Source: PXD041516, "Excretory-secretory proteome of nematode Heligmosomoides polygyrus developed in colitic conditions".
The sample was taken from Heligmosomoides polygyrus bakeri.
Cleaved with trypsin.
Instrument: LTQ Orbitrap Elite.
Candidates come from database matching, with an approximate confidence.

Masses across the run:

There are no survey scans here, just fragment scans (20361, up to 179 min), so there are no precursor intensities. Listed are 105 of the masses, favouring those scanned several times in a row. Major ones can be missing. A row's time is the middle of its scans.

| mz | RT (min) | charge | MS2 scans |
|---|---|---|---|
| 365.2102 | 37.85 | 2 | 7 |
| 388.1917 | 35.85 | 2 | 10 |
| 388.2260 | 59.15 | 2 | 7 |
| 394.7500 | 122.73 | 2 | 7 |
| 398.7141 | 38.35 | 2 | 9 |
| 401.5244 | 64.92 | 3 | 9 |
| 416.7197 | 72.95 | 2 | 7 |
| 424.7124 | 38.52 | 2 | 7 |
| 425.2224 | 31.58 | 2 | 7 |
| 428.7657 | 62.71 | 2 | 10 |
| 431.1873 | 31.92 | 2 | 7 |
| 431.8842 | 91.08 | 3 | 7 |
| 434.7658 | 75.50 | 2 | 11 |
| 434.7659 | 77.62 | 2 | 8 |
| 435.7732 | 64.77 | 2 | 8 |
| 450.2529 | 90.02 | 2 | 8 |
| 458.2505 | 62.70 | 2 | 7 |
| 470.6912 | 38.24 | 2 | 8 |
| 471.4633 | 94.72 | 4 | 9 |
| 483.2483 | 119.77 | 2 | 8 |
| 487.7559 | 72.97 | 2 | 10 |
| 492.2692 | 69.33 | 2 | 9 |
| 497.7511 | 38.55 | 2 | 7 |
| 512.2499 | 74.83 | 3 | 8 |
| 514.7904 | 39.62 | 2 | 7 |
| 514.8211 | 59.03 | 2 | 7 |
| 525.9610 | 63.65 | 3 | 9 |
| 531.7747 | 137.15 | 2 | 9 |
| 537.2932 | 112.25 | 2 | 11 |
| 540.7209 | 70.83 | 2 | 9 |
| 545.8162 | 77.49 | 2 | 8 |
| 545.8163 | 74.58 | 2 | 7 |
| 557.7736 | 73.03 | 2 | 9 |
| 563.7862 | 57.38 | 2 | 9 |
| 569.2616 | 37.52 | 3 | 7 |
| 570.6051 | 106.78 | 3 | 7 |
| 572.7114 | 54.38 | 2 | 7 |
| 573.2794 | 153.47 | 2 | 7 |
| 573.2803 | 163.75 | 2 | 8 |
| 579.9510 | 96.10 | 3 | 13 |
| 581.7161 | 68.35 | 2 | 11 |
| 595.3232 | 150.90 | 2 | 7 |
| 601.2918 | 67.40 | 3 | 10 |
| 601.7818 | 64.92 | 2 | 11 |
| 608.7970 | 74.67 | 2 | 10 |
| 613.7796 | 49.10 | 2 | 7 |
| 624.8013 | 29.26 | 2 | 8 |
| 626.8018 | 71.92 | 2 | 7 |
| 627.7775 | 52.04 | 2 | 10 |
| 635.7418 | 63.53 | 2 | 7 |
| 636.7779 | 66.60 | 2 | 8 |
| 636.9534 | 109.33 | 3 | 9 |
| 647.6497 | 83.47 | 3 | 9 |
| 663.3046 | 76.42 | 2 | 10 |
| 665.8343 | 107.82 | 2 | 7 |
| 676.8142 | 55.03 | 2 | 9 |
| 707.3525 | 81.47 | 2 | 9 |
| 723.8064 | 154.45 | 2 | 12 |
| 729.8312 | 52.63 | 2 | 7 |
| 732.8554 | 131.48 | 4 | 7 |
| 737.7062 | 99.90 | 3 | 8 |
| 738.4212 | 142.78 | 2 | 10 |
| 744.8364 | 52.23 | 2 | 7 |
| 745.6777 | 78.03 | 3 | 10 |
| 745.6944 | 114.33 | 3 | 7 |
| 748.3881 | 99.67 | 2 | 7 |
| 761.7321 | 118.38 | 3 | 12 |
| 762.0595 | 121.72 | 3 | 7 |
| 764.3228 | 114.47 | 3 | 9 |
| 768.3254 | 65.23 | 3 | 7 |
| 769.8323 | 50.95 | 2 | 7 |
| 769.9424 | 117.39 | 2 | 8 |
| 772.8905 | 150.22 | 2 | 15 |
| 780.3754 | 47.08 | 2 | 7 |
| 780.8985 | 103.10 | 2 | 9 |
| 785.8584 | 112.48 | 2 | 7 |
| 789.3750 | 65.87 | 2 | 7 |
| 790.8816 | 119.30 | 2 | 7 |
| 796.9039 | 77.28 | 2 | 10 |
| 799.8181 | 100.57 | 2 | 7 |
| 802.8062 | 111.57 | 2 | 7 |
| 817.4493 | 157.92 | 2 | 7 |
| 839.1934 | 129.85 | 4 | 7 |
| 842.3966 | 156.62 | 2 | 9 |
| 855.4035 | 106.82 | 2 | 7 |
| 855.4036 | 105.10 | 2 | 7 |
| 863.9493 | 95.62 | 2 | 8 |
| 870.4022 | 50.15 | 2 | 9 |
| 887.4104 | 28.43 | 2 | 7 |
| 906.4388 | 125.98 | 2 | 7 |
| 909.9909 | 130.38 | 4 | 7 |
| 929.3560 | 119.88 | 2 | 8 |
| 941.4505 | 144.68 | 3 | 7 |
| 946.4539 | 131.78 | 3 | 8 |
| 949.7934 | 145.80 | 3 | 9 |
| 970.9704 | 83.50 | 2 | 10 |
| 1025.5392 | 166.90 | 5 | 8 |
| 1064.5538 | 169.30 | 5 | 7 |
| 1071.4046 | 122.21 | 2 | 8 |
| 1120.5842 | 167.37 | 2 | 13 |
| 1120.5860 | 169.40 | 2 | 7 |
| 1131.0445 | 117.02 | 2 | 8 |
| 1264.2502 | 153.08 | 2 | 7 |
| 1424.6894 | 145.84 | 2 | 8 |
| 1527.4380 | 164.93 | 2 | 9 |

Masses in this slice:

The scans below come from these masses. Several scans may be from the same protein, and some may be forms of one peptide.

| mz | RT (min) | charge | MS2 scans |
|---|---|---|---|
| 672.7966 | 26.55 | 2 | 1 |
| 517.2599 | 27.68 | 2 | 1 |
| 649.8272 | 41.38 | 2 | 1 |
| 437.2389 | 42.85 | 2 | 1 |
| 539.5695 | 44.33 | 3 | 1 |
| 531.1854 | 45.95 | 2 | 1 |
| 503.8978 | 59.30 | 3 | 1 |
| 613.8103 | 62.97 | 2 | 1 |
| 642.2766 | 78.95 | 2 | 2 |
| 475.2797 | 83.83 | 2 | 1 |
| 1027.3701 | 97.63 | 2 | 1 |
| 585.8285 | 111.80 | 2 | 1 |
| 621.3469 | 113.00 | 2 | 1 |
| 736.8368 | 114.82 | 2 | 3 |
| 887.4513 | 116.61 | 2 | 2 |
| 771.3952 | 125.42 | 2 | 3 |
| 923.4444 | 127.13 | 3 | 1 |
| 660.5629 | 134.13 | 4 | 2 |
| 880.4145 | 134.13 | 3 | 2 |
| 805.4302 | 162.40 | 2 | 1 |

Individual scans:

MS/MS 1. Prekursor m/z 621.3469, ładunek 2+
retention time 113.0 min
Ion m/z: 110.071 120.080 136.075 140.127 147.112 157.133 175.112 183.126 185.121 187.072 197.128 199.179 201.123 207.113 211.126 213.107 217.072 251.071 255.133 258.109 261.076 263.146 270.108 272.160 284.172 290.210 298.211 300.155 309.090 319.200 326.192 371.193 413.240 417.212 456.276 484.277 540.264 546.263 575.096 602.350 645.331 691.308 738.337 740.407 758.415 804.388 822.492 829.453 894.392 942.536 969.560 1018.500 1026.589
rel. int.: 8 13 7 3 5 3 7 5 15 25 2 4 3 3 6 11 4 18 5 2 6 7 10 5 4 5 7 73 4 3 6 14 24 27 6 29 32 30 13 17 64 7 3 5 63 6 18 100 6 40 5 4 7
First choice: DALLAIVEGNRA, confident, 99%
Fragment assignments:
- 187.072: b2
- 272.160: a3
- 298.211: internal ALL
- 300.155: b3
- 413.240: b4
- 484.277: b5
- 546.263: y5
- 645.331: y6
- 740.407: y7-H2O
- 758.415: y7
- 829.453: y8
- 942.536: y9

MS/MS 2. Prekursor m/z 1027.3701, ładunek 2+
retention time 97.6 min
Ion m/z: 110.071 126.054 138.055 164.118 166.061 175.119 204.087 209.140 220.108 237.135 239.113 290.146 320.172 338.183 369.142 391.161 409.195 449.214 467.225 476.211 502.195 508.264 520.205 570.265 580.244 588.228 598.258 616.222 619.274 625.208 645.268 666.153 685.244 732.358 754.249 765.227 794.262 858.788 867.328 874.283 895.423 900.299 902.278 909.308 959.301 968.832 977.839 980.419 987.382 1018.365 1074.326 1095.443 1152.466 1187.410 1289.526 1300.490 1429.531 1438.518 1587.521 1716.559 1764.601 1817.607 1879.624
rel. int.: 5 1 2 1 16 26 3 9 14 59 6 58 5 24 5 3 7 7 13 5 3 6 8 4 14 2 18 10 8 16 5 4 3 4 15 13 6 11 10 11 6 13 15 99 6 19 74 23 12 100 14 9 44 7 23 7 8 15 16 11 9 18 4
First choice: VHTEC(mmts)C(mmts)HGDLLEC(mmts)ADDR, confident, 99%
Fragment assignments:
- 110.071: immonium H
- 175.119: y1
- 209.140: a2
- 237.135: b2
- 239.113: internal HT
- 290.146: y2
- 320.172: b3-H2O
- 338.183: b3
- 449.214: b4-H2O
- 467.225: b4
- 476.211: y4
- 588.228: a5
- 616.222: b5
- 625.208: y5
- 645.268: y11 2+
- 754.249: y6
- 794.262: y13 2+
- 858.788: y14 2+
- 867.328: y7
- 874.283: a7
- 900.299: y15-H2O 2+
- 902.278: b7
- 909.308: y15 2+
- 959.301: b8
- 968.832: y16-H2O 2+
- 977.839: y16 2+
- 980.419: y8
- 1018.365: p-H2O 2+
- 1074.326: b9
- 1095.443: y9
- 1152.466: y10
- 1187.410: b10
- 1289.526: y11
- 1300.490: b11
- 1429.531: b12
- 1438.518: y12
- 1587.521: y13
- 1716.559: y14
- 1764.601: b15
- 1817.607: y15
- 1879.624: b16

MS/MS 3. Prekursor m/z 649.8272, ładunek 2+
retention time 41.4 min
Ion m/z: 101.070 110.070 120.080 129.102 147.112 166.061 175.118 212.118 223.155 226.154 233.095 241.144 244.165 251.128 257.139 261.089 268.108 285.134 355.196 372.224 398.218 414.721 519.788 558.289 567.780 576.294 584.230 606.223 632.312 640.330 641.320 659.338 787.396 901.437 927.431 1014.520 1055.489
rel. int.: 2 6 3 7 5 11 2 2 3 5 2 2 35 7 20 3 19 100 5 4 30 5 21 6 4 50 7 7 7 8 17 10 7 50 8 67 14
First choice: FHINQTGEQPK, confident, 99%
Fragment assignments:
- 101.070: immonium Q
- 110.070: immonium H
- 120.080: immonium F
- 129.102: y1-H2O
- 147.112: y1
- 226.154: y2-H2O
- 244.165: y2
- 257.139: a2
- 285.134: b2
- 355.196: y3-NH3
- 372.224: y3
- 398.218: b3
- 558.289: y5
- 576.294: y10 2+
- 641.320: p-NH3 2+
- 659.338: y6
- 787.396: y7
- 901.437: y8
- 927.431: b8
- 1014.520: y9
- 1055.489: b9

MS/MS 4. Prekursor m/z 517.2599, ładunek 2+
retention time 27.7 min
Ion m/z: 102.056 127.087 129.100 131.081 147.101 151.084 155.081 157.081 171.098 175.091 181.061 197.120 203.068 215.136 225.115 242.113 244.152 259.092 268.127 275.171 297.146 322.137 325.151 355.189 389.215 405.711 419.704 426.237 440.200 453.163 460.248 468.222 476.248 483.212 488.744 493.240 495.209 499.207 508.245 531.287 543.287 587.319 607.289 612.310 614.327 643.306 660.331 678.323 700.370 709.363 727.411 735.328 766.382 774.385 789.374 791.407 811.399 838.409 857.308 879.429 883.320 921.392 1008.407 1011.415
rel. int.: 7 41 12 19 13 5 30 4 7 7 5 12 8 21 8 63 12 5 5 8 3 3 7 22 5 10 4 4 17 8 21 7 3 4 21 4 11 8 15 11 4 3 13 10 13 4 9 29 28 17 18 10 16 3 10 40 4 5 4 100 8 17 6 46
First choice: ELEEAANKQ selected as M+2, fairly confident, 85% / other, doubtful, 15%
Fragment assignments:
- 102.056: a1
- 215.136: a2
- 275.171: y2
- 389.215: y3
- 460.248: y4
- 483.212: b4-H2O
- 531.287: y5
- 660.331: y6
- 789.374: y7

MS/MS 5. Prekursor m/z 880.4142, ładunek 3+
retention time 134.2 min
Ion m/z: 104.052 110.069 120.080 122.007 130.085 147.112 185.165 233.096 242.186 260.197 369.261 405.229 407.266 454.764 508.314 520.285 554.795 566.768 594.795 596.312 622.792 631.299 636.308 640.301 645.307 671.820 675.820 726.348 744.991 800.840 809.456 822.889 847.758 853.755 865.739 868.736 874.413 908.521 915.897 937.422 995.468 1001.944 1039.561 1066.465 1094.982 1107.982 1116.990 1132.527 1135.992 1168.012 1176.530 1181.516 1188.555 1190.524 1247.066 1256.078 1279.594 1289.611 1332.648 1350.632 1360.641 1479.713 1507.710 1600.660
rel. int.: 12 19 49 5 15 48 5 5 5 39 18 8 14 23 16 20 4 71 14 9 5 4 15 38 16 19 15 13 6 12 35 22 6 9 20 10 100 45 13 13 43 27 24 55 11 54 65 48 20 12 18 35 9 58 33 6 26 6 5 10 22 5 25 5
First choice: LVRPEVDVMC(mmts)TAFHDNEETFLK, confident, 99%
Fragment assignments:
- 104.052: immonium M
- 110.069: immonium H
- 120.080: immonium F
- 130.085: y1-NH3
- 147.112: y1
- 185.165: a2
- 242.186: y2-H2O
- 260.197: y2
- 369.261: b3
- 405.229: b7 2+
- 407.266: y3
- 454.764: b8 2+
- 508.314: y4
- 520.285: b9 2+
- 566.768: y9 2+
- 631.299: y10-H2O 2+
- 640.301: y10 2+
- 645.307: b11 2+
- 671.820: b12-H2O 2+
- 675.820: y11 2+
- 726.348: y12 2+
- 800.840: y13 2+
- 809.456: b7
- 822.889: b14 2+
- 874.413: p-H2O 3+
- 908.521: b8
- 915.897: y15 2+
- 937.422: b16 2+
- 995.468: y8
- 1001.944: b17 2+
- 1039.561: b9
- 1066.465: b18 2+
- 1107.982: b19-H2O 2+
- 1116.990: b19 2+
- 1132.527: y9
- 1135.992: y19 2+
- 1181.516: b20-H2O 2+
- 1188.555: b10
- 1190.524: b20 2+
- 1247.066: b21 2+
- 1279.594: y10
- 1289.611: b11
- 1332.648: a12
- 1350.632: y11
- 1360.641: b12
- 1479.713: a13
- 1507.710: b13

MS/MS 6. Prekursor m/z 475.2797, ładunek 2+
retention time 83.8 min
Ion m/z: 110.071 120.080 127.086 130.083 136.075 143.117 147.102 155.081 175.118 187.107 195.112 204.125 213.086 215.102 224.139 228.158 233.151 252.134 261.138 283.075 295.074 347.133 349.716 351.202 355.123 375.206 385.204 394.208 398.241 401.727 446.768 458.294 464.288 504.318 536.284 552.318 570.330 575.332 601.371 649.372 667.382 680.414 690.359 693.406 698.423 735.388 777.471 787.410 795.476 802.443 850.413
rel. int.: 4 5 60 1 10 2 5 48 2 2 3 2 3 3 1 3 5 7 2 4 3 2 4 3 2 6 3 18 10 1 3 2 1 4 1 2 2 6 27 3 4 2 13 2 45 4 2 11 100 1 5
First choice: GPPPPPFLK, confident, 99%
Fragment assignments:
- 120.080: immonium F
- 127.086: a2
- 155.081: b2
- 195.112: internal PP
- 224.139: a3
- 252.134: b3
- 349.716: y6 2+
- 398.241: y7 2+
- 446.768: y8 2+
- 504.318: y4
- 536.284: internal PPPPF
- 552.318: internal PPPFL
- 601.371: y5
- 649.372: internal PPPPFL
- 690.359: b7
- 698.423: y6
- 795.476: y7

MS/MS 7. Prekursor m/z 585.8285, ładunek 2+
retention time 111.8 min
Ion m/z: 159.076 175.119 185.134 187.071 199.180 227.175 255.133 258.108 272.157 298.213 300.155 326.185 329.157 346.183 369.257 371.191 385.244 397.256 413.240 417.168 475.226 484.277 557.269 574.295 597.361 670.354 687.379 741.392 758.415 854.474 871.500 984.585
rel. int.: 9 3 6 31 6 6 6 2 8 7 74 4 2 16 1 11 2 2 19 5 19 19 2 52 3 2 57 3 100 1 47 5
Relative to scan 1, the neutral mass is about 71.04 Da lighter. The peaks in common include that scan's b2, b3, b4 and b5. Moved by the same mass: scan 1's y5 to 475.226 (y4 here), y6 to 574.295 (y5 here), y7 to 687.379 (y6 here), y8 to 758.415 (y7 here), y9 to 871.500 (y8 here).
First choice: DALLAIVEGNR, confident, 99%
Fragment assignments:
- 159.076: a2
- 175.119: y1
- 187.071: b2
- 199.180: internal LL-CO
- 227.175: internal LL
- 272.157: a3
- 298.213: internal ALL
- 300.155: b3
- 329.157: y3-NH3
- 346.183: y3
- 385.244: a4
- 413.240: b4
- 475.226: y4
- 484.277: b5
- 557.269: y5-NH3
- 574.295: y5
- 597.361: b6
- 670.354: y6-NH3
- 687.379: y6
- 741.392: y7-NH3
- 758.415: y7
- 854.474: y8-NH3
- 871.500: y8
- 984.585: y9

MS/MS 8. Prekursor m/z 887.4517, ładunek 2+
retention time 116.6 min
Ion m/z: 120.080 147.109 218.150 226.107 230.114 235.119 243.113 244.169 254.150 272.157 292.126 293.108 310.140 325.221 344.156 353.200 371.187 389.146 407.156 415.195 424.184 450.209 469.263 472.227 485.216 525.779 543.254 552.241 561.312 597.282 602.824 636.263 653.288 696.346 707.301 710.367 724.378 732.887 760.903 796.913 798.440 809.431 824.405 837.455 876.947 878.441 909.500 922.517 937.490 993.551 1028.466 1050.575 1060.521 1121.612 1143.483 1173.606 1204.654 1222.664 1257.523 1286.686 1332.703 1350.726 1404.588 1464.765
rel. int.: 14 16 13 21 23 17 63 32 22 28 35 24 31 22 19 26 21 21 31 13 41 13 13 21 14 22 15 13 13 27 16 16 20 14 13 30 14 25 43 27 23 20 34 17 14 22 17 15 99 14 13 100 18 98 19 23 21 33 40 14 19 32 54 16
First choice: GAPSHFLNILATQNQY, confident, 99%
Fragment assignments:
- 120.080: immonium F
- 230.114: internal TQ
- 310.140: y2
- 344.156: internal TQN
- 407.156: y3-NH3
- 415.195: internal ATQN
- 424.184: y3
- 450.209: b5
- 552.241: y4
- 561.312: b11 2+
- 597.282: b6
- 602.824: b12-H2O 2+
- 636.263: y5-NH3
- 653.288: y5
- 696.346: internal PSHFLN
- 707.301: y6-NH3
- 710.367: b7
- 724.378: b14-NH3 2+
- 732.887: b14 2+
- 796.913: b15 2+
- 824.405: b8
- 878.441: p-H2O 2+
- 909.500: a9
- 937.490: b9
- 1050.575: b10
- 1121.612: b11
- 1204.654: b12-H2O
- 1222.664: b12
- 1332.703: b13-H2O
- 1350.726: b13
- 1464.765: b14

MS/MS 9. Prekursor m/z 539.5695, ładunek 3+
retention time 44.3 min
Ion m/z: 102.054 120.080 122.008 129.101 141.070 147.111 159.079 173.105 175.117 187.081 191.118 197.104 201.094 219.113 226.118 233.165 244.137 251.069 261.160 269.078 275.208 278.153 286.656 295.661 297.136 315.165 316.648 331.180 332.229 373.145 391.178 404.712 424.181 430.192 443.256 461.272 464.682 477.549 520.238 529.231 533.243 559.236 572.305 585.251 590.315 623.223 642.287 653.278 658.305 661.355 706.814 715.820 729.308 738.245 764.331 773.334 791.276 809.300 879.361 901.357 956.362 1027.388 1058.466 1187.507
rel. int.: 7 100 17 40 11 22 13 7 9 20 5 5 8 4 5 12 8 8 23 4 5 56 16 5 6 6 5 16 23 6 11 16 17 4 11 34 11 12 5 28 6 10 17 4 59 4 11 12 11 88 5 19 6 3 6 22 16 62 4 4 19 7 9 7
First choice: ADDKETC(mmts)FAEEGKK, confident, 99%
Fragment assignments:
- 102.054: immonium E
- 120.080: immonium F
- 129.101: y1-H2O
- 147.111: y1
- 191.118: internal FA-CO
- 219.113: internal FA
- 275.208: y2
- 286.656: y5-H2O 2+
- 295.661: y5 2+
- 315.165: internal EGK
- 331.180: y6 2+
- 332.229: y3
- 404.712: y7 2+
- 430.192: b4
- 461.272: y4
- 477.549: y12 3+
- 559.236: b5
- 572.305: y5-H2O
- 585.251: y10-H2O 2+
- 590.315: y5
- 658.305: y11 2+
- 661.355: y6
- 706.814: y12-H2O 2+
- 715.820: y12 2+
- 764.331: y13-H2O 2+
- 773.334: y13 2+
- 791.276: b7-H2O
- 1027.388: b9
- 1058.466: y9
- 1187.507: y10

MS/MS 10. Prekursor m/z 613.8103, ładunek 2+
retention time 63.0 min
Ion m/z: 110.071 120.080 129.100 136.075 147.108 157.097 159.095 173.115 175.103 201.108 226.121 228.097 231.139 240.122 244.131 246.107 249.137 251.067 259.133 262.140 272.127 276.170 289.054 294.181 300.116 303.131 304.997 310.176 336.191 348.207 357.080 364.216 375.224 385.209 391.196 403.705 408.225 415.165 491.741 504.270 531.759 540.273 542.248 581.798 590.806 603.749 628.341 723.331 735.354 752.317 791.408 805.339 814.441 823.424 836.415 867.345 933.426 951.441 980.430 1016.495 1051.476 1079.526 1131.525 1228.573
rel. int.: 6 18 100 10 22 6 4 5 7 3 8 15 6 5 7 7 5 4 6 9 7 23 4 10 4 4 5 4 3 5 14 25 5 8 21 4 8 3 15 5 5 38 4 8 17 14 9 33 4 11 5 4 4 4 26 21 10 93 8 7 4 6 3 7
First choice: FKDLGEENFK, leaning, 75% / other, doubtful, 25%
Fragment assignments:
- 120.080: immonium F
- 276.170: b2
- 294.181: y2
- 391.196: b3
- 408.225: y3
- 540.273: y9 2+
- 723.331: y6
- 836.415: y7
- 933.426: b8
- 951.441: y8
- 1079.526: y9

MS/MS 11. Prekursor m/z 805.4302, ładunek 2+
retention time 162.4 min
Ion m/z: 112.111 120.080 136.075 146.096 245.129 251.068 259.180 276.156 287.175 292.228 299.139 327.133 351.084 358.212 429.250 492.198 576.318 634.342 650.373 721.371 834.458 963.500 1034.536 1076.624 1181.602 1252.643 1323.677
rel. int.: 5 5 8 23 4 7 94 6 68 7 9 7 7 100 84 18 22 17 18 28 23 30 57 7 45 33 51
First choice: (+26)-IFAAFAELSGSTIEK, fairly confident, 85% / other, doubtful, 15%
Fragment assignments:
- 112.111: a1
- 120.080: immonium F
- 259.180: a2
- 276.156: y2
- 287.175: b2
- 358.212: b3
- 429.250: b4
- 576.318: b5
- 634.342: y6
- 721.371: y7
- 834.458: y8
- 963.500: y9
- 1034.536: y10
- 1181.602: y11
- 1252.643: y12
- 1323.677: y13

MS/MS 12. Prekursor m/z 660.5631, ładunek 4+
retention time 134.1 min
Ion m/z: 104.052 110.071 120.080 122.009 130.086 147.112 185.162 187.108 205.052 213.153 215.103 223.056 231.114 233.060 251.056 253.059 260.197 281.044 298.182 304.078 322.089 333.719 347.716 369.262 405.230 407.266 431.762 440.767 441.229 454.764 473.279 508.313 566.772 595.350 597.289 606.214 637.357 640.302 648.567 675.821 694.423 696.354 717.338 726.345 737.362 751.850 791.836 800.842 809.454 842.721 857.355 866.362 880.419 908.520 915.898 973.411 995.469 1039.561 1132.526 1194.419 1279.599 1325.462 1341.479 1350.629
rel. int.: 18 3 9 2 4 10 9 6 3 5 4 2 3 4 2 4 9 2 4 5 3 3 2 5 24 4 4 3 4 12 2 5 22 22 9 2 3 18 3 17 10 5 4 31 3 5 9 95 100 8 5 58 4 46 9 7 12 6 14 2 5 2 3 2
The same neutral mass as scan 5, in a different charge state and at about the same time. Recurring here: scan 5's y9 2+, y10, y10 2+, y11, y11 2+, y12 2+, y13 2+ and y15 2+.
First choice: LVRPEVDVMC(mmts)TAFHDNEETFLK, confident, 99%
Fragment assignments:
- 104.052: immonium M
- 110.071: immonium H
- 120.080: immonium F
- 130.086: y1-NH3
- 147.112: y1
- 185.162: a2
- 187.108: internal VD-CO
- 215.103: internal VD
- 231.114: internal VM
- 260.197: y2
- 281.044: internal MC(mmts)
- 298.182: b5 2+
- 304.078: internal C(mmts)TA-H2O
- 322.089: internal C(mmts)TA
- 347.716: b6 2+
- 369.262: b3
- 405.230: b7 2+
- 407.266: y3
- 454.764: b8 2+
- 508.313: y4
- 566.772: y9 2+
- 637.357: y5
- 640.302: y10 2+
- 675.821: y11 2+
- 694.423: b6
- 717.338: y12-H2O 2+
- 726.345: y12 2+
- 791.836: y13-H2O 2+
- 800.842: y13 2+
- 809.454: b7
- 842.721: y21 3+
- 857.355: y14-H2O 2+
- 866.362: y14 2+
- 880.419: p 3+
- 908.520: b8
- 915.898: y15 2+
- 973.411: y16 2+
- 995.469: y8
- 1039.561: b9
- 1132.526: y9
- 1279.599: y10
- 1350.629: y11

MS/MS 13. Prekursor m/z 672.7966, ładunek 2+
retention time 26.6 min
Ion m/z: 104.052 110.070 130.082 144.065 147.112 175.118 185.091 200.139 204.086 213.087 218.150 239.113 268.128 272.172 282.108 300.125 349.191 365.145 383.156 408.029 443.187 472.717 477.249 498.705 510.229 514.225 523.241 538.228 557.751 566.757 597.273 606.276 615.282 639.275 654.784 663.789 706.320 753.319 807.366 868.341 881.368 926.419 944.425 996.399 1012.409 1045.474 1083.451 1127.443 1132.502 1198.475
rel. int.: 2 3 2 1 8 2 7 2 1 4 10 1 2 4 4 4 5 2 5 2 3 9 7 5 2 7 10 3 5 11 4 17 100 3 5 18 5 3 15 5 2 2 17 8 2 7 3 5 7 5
First choice: DPSTHTNDQMAK, confident, 99%
Fragment assignments:
- 104.052: immonium M
- 110.070: immonium H
- 147.112: y1
- 185.091: a2
- 200.139: y2-H2O
- 213.087: b2
- 218.150: y2
- 239.113: internal TH
- 282.108: b3-H2O
- 349.191: y3
- 383.156: b4-H2O
- 472.717: y8 2+
- 477.249: y4
- 498.705: b9 2+
- 510.229: a5
- 523.241: y9 2+
- 538.228: b5
- 557.751: y10-H2O 2+
- 566.757: y10 2+
- 606.276: y11-H2O 2+
- 615.282: y11 2+
- 639.275: b6
- 663.789: p-H2O 2+
- 706.320: y6
- 753.319: b7
- 807.366: y7
- 868.341: b8
- 926.419: y8-H2O
- 944.425: y8
- 996.399: b9
- 1045.474: y9
- 1127.443: b10
- 1132.502: y10
- 1198.475: b11

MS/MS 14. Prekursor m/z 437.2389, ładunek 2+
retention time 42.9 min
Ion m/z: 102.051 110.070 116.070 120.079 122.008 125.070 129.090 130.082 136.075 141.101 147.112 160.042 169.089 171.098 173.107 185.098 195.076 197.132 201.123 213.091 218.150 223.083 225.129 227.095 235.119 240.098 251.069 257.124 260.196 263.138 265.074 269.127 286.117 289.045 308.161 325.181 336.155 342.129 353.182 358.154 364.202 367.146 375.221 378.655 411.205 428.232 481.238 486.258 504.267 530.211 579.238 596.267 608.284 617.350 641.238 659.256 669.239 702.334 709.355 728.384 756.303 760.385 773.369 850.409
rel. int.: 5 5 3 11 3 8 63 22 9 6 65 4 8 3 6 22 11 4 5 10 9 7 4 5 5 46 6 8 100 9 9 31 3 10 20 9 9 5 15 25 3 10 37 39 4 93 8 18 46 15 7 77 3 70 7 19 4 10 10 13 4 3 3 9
First choice: QQLEDLK, confident, 98%
Fragment assignments:
- 147.112: y1
- 240.098: b2-NH3
- 257.124: b2
- 260.196: y2
- 353.182: b3-NH3
- 364.202: y6-H2O 2+
- 375.221: y3
- 428.232: p-H2O 2+
- 481.238: b4-H2O
- 486.258: y4-H2O
- 504.267: y4
- 596.267: b5-H2O
- 617.350: y5
- 709.355: b6-H2O
- 728.384: y6-NH3

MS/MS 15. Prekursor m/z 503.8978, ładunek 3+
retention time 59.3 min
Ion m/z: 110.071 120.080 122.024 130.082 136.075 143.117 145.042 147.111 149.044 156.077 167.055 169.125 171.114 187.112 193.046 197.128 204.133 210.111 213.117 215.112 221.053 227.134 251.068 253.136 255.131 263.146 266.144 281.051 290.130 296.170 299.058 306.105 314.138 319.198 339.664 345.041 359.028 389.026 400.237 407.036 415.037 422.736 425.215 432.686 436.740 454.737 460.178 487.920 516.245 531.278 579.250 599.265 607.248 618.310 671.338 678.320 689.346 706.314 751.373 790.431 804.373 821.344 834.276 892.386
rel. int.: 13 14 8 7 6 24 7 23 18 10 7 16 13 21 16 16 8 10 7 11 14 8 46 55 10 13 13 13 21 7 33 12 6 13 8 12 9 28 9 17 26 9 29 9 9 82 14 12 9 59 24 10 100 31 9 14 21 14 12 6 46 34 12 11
First choice: C(mmts)RPGFVDASPDTAK, confident, 99%
Fragment assignments:
- 120.080: immonium F
- 145.042: b2-NH3 2+
- 147.111: y1
- 266.144: y5 2+
- 306.105: b2
- 319.198: y3
- 460.178: b4
- 516.245: internal PGFVD
- 531.278: y5
- 579.250: a5
- 607.248: b5
- 618.310: y6
- 671.338: y7-H2O
- 678.320: a6
- 689.346: y7
- 706.314: b6
- 804.373: y8
- 821.344: b7
- 892.386: b8

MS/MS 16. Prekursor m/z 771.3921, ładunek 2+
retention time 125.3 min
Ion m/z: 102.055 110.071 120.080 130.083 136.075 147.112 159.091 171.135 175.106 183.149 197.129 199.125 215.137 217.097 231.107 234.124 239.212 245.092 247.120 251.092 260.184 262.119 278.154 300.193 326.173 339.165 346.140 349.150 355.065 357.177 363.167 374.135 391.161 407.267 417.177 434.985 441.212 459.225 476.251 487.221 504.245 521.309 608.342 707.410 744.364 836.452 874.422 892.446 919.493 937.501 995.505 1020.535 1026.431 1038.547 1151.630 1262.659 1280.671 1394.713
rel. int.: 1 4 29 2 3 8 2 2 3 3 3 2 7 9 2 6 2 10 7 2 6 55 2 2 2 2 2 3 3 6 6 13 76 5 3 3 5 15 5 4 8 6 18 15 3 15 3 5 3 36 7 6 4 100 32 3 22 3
First choice: FNEITTEVSNFIK, confident, 99%
Fragment assignments:
- 102.055: immonium E
- 120.080: immonium F
- 147.112: y1
- 197.129: internal IT-H2O
- 215.137: internal IT
- 234.124: a2
- 245.092: b2-NH3
- 262.119: b2
- 339.165: internal NEI-H2O
- 349.150: internal SNF
- 357.177: internal NEI
- 363.167: a3
- 374.135: b3-NH3
- 391.161: b3
- 407.267: y3
- 476.251: a4
- 487.221: b4-NH3
- 504.245: b4
- 521.309: y4
- 608.342: y5
- 707.410: y6
- 836.452: y7
- 919.493: y8-H2O
- 937.501: y8
- 1020.535: y9-H2O
- 1038.547: y9
- 1151.630: y10
- 1262.659: y11-H2O
- 1280.671: y11
- 1394.713: y12

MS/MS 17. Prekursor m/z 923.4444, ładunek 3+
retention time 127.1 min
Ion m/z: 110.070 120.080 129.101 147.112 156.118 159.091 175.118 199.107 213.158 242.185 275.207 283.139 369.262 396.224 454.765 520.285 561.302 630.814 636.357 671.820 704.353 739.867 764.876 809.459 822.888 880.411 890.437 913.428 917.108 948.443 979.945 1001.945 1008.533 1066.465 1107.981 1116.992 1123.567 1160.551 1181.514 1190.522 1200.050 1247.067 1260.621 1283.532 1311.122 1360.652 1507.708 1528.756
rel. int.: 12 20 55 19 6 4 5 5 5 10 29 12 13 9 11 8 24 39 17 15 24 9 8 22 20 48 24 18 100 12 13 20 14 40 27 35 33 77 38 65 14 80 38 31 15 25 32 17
First choice: LVRPEVDVMC(mmts)TAFHDNEETFLKK selected as M+1, confident, 99%
Fragment assignments:
- 110.070: immonium H
- 120.080: immonium F
- 129.101: y1-H2O
- 147.112: y1
- 213.158: b2
- 242.185: internal LK
- 275.207: y2
- 369.262: b3
- 396.224: b7-H2O 2+
- 454.765: b8 2+
- 520.285: b9 2+
- 630.814: y10 2+
- 671.820: b12-H2O 2+
- 704.353: y11 2+
- 739.867: y12 2+
- 809.459: b7
- 822.888: b14 2+
- 880.411: b15 2+
- 917.108: p-H2O 3+
- 979.945: y16 2+
- 1001.945: b17 2+
- 1008.533: y8
- 1066.465: b18 2+
- 1107.981: b19-H2O 2+
- 1116.992: b19 2+
- 1123.567: y9
- 1181.514: b20-H2O 2+
- 1190.522: b20 2+
- 1200.050: y20 2+
- 1247.067: b21 2+
- 1260.621: y10
- 1311.122: b22 2+
- 1360.652: b12
- 1507.708: b13

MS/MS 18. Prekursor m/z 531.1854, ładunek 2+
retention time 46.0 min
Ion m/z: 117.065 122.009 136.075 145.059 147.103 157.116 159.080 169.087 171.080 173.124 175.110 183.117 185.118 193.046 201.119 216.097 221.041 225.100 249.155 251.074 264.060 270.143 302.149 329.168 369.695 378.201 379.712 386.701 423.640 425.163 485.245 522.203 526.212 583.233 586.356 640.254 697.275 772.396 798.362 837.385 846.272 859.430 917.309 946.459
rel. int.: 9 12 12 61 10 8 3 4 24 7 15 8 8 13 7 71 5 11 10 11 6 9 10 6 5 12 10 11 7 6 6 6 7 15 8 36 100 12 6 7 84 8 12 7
First choice: SGAC(mmts)GGGTTC(mmts)R, confident, 99%
Fragment assignments:
- 117.065: a2
- 145.059: b2
- 193.046: internal AC(mmts)-CO
- 216.097: b3
- 221.041: internal AC(mmts)
- 423.640: y8 2+
- 425.163: y3
- 526.212: y4
- 583.233: y5
- 640.254: y6
- 697.275: y7
- 846.272: y8
- 917.309: y9

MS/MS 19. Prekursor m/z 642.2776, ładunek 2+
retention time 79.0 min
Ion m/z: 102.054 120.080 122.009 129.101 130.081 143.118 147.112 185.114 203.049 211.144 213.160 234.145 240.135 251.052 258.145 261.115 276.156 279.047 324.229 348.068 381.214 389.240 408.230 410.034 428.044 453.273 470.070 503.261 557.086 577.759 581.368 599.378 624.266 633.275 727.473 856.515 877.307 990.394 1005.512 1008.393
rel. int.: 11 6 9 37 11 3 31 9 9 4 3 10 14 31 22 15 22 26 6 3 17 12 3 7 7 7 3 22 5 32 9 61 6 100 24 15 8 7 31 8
First choice: EC(mmts)C(mmts)EKPLLEK, confident, 99%
Fragment assignments:
- 102.054: a1
- 129.101: y1-H2O
- 147.112: y1
- 211.144: internal PL
- 251.052: a2
- 258.145: y2-H2O
- 276.156: y2
- 279.047: b2
- 324.229: internal PLL
- 389.240: y3
- 410.034: b3-H2O
- 428.044: b3
- 453.273: internal PLLE
- 503.261: y8 2+
- 557.086: b4
- 577.759: y9 2+
- 581.368: y5-H2O
- 599.378: y5
- 633.275: p-H2O 2+
- 727.473: y6
- 856.515: y7
- 877.307: b7-H2O
- 990.394: b8-H2O
- 1005.512: y8

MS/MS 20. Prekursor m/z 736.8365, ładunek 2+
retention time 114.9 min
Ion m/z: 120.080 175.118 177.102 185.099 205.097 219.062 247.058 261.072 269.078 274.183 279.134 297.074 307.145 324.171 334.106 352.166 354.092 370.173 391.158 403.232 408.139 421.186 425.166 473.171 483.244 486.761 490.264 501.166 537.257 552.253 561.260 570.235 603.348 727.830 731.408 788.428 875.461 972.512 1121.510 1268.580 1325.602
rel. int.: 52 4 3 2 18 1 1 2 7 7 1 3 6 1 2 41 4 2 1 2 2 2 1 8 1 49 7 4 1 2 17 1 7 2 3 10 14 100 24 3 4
First choice: FGFC(mmts)PSGQLSEVR, confident, 99%
Fragment assignments:
- 120.080: immonium F
- 175.118: y1
- 177.102: a2
- 205.097: b2
- 219.062: internal C(mmts)P-CO
- 247.058: internal C(mmts)P
- 269.078: internal FC(mmts)-CO
- 297.074: internal FC(mmts)
- 324.171: a3
- 352.166: b3
- 354.092: internal GFC(mmts)
- 370.173: internal PSGQ
- 403.232: y3
- 473.171: a4
- 486.761: y9 2+
- 490.264: y4
- 501.166: b4
- 552.253: y10-H2O 2+
- 561.260: y10 2+
- 603.348: y5
- 727.830: p-H2O 2+
- 731.408: y6
- 788.428: y7
- 875.461: y8
- 972.512: y9
- 1121.510: y10
- 1268.580: y11
- 1325.602: y12

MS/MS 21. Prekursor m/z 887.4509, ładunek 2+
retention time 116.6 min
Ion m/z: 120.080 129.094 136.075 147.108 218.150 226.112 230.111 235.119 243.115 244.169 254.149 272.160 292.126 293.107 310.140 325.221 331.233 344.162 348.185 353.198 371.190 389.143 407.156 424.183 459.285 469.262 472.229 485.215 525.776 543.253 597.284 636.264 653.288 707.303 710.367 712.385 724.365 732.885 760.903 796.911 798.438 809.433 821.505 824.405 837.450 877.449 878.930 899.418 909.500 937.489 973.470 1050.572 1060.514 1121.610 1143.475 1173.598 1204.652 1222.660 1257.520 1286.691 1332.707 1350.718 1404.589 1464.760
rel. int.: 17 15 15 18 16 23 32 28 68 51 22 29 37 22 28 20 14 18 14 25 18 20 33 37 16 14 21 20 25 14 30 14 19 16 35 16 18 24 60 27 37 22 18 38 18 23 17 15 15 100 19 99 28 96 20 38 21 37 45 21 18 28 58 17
Same precursor as scan 8 and at about the same time. The peaks in common include scan 8's b12, b13, b14, b14 2+, b15 2+, y2, y3 and y5.
First choice: GAPSHFLNILATQNQY, confident, 99%
Fragment assignments:
- 120.080: immonium F
- 136.075: immonium Y
- 310.140: y2
- 407.156: y3-NH3
- 424.183: y3
- 597.284: b6
- 636.264: y5-NH3
- 653.288: y5
- 707.303: y6-NH3
- 710.367: b7
- 724.365: b14-NH3 2+
- 732.885: b14 2+
- 796.911: b15 2+
- 824.405: b8
- 878.930: p-NH3 2+
- 909.500: a9
- 937.489: b9
- 1050.572: b10
- 1121.610: b11
- 1204.652: b12-H2O
- 1222.660: b12
- 1332.707: b13-H2O
- 1350.718: b13
- 1464.760: b14

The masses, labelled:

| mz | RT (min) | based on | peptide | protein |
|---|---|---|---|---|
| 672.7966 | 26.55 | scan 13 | DPSTHTNDQMAK | Annexin (A0A183GUX9) |
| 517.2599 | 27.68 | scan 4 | ELEEAANKQ selected as M+2 | ATPase inhibitor, mitochondrial (A0A183FHQ9) |
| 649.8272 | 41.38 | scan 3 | FHINQTGEQPK | C1q domain-containing protein (A0A183FY25) |
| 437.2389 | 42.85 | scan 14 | QQLEDLK | ATPase inhibitor, mitochondrial (A0A183FHQ9) |
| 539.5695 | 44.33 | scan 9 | ADDKETC(mmts)FAEEGKK | ALB of Homo sapiens, a contaminant |
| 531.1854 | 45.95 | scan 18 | SGAC(mmts)GGGTTC(mmts)R | EGF-like domain-containing protein (A0A183G9C4) |
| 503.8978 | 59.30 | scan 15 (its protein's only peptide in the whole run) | C(mmts)RPGFVDASPDTAK | EGF-like domain-containing protein (A0A183FQQ7) (rests on one peptide) |
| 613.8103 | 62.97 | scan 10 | FKDLGEENFK (uncertain) | ALB of Homo sapiens, a contaminant, if the peptide is right |
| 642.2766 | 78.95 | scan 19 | EC(mmts)C(mmts)EKPLLEK | ALB of Homo sapiens, a contaminant |
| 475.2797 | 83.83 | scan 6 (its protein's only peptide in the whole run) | GPPPPPFLK | DUF148 domain-containing protein (A0A183F3E8) (rests on one peptide) |
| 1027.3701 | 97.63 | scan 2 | VHTEC(mmts)C(mmts)HGDLLEC(mmts)ADDR | ALB of Homo sapiens, a contaminant |
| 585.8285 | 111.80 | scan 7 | DALLAIVEGNR | Annexin (A0A183GUX9) |
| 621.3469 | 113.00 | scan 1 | DALLAIVEGNRA | Annexin (A0A183GUX9) |
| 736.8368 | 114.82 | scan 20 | FGFC(mmts)PSGQLSEVR | EGF-like domain-containing protein (A0A183G9C4) |
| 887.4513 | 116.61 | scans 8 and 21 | GAPSHFLNILATQNQY | Annexin (A0A183GUX9) |
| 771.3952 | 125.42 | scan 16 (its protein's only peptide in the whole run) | FNEITTEVSNFIK | Elongation factor 1-alpha (A0A183GHW9) (rests on one peptide) |
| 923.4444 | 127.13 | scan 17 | LVRPEVDVMC(mmts)TAFHDNEETFLKK selected as M+1 | ALB of Homo sapiens, a contaminant |
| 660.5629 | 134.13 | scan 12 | LVRPEVDVMC(mmts)TAFHDNEETFLK | ALB of Homo sapiens, a contaminant |
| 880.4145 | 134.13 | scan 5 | LVRPEVDVMC(mmts)TAFHDNEETFLK | ALB of Homo sapiens, a contaminant |
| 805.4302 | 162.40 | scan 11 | (+26)-IFAAFAELSGSTIEK | Annexin (A0A183GUX9) |

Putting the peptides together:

- Scans 1, 7, 8, 11, 13 and 21: 5 peptides of Annexin (HPBE_LOCUS26498, A0A183GUX9). These scans cover residues 25-36, 54-69, 74-88 and 175-186 of its 186 residues.
- Scans 2, 5, 9, 12, 17 and 19: 5 peptides of Albumin (ALB, P02768, Homo sapiens), a common contaminant. These scans cover residues 139-161, 265-281, 301-310 and 585-598 of its 609 residues. Scan 10 may belong here too.
- Scans 4 and 14: 2 peptides of ATPase inhibitor, mitochondrial (HPBE_LOCUS6337, A0A183FHQ9). These scans cover residues 63-69 and 99-107 of its 107 residues.
- Scans 18 and 20: 2 peptides of EGF-like domain-containing protein (HPBE_LOCUS18535, A0A183G9C4). These scans cover residues 32-44 and 144-154 of its 160 residues.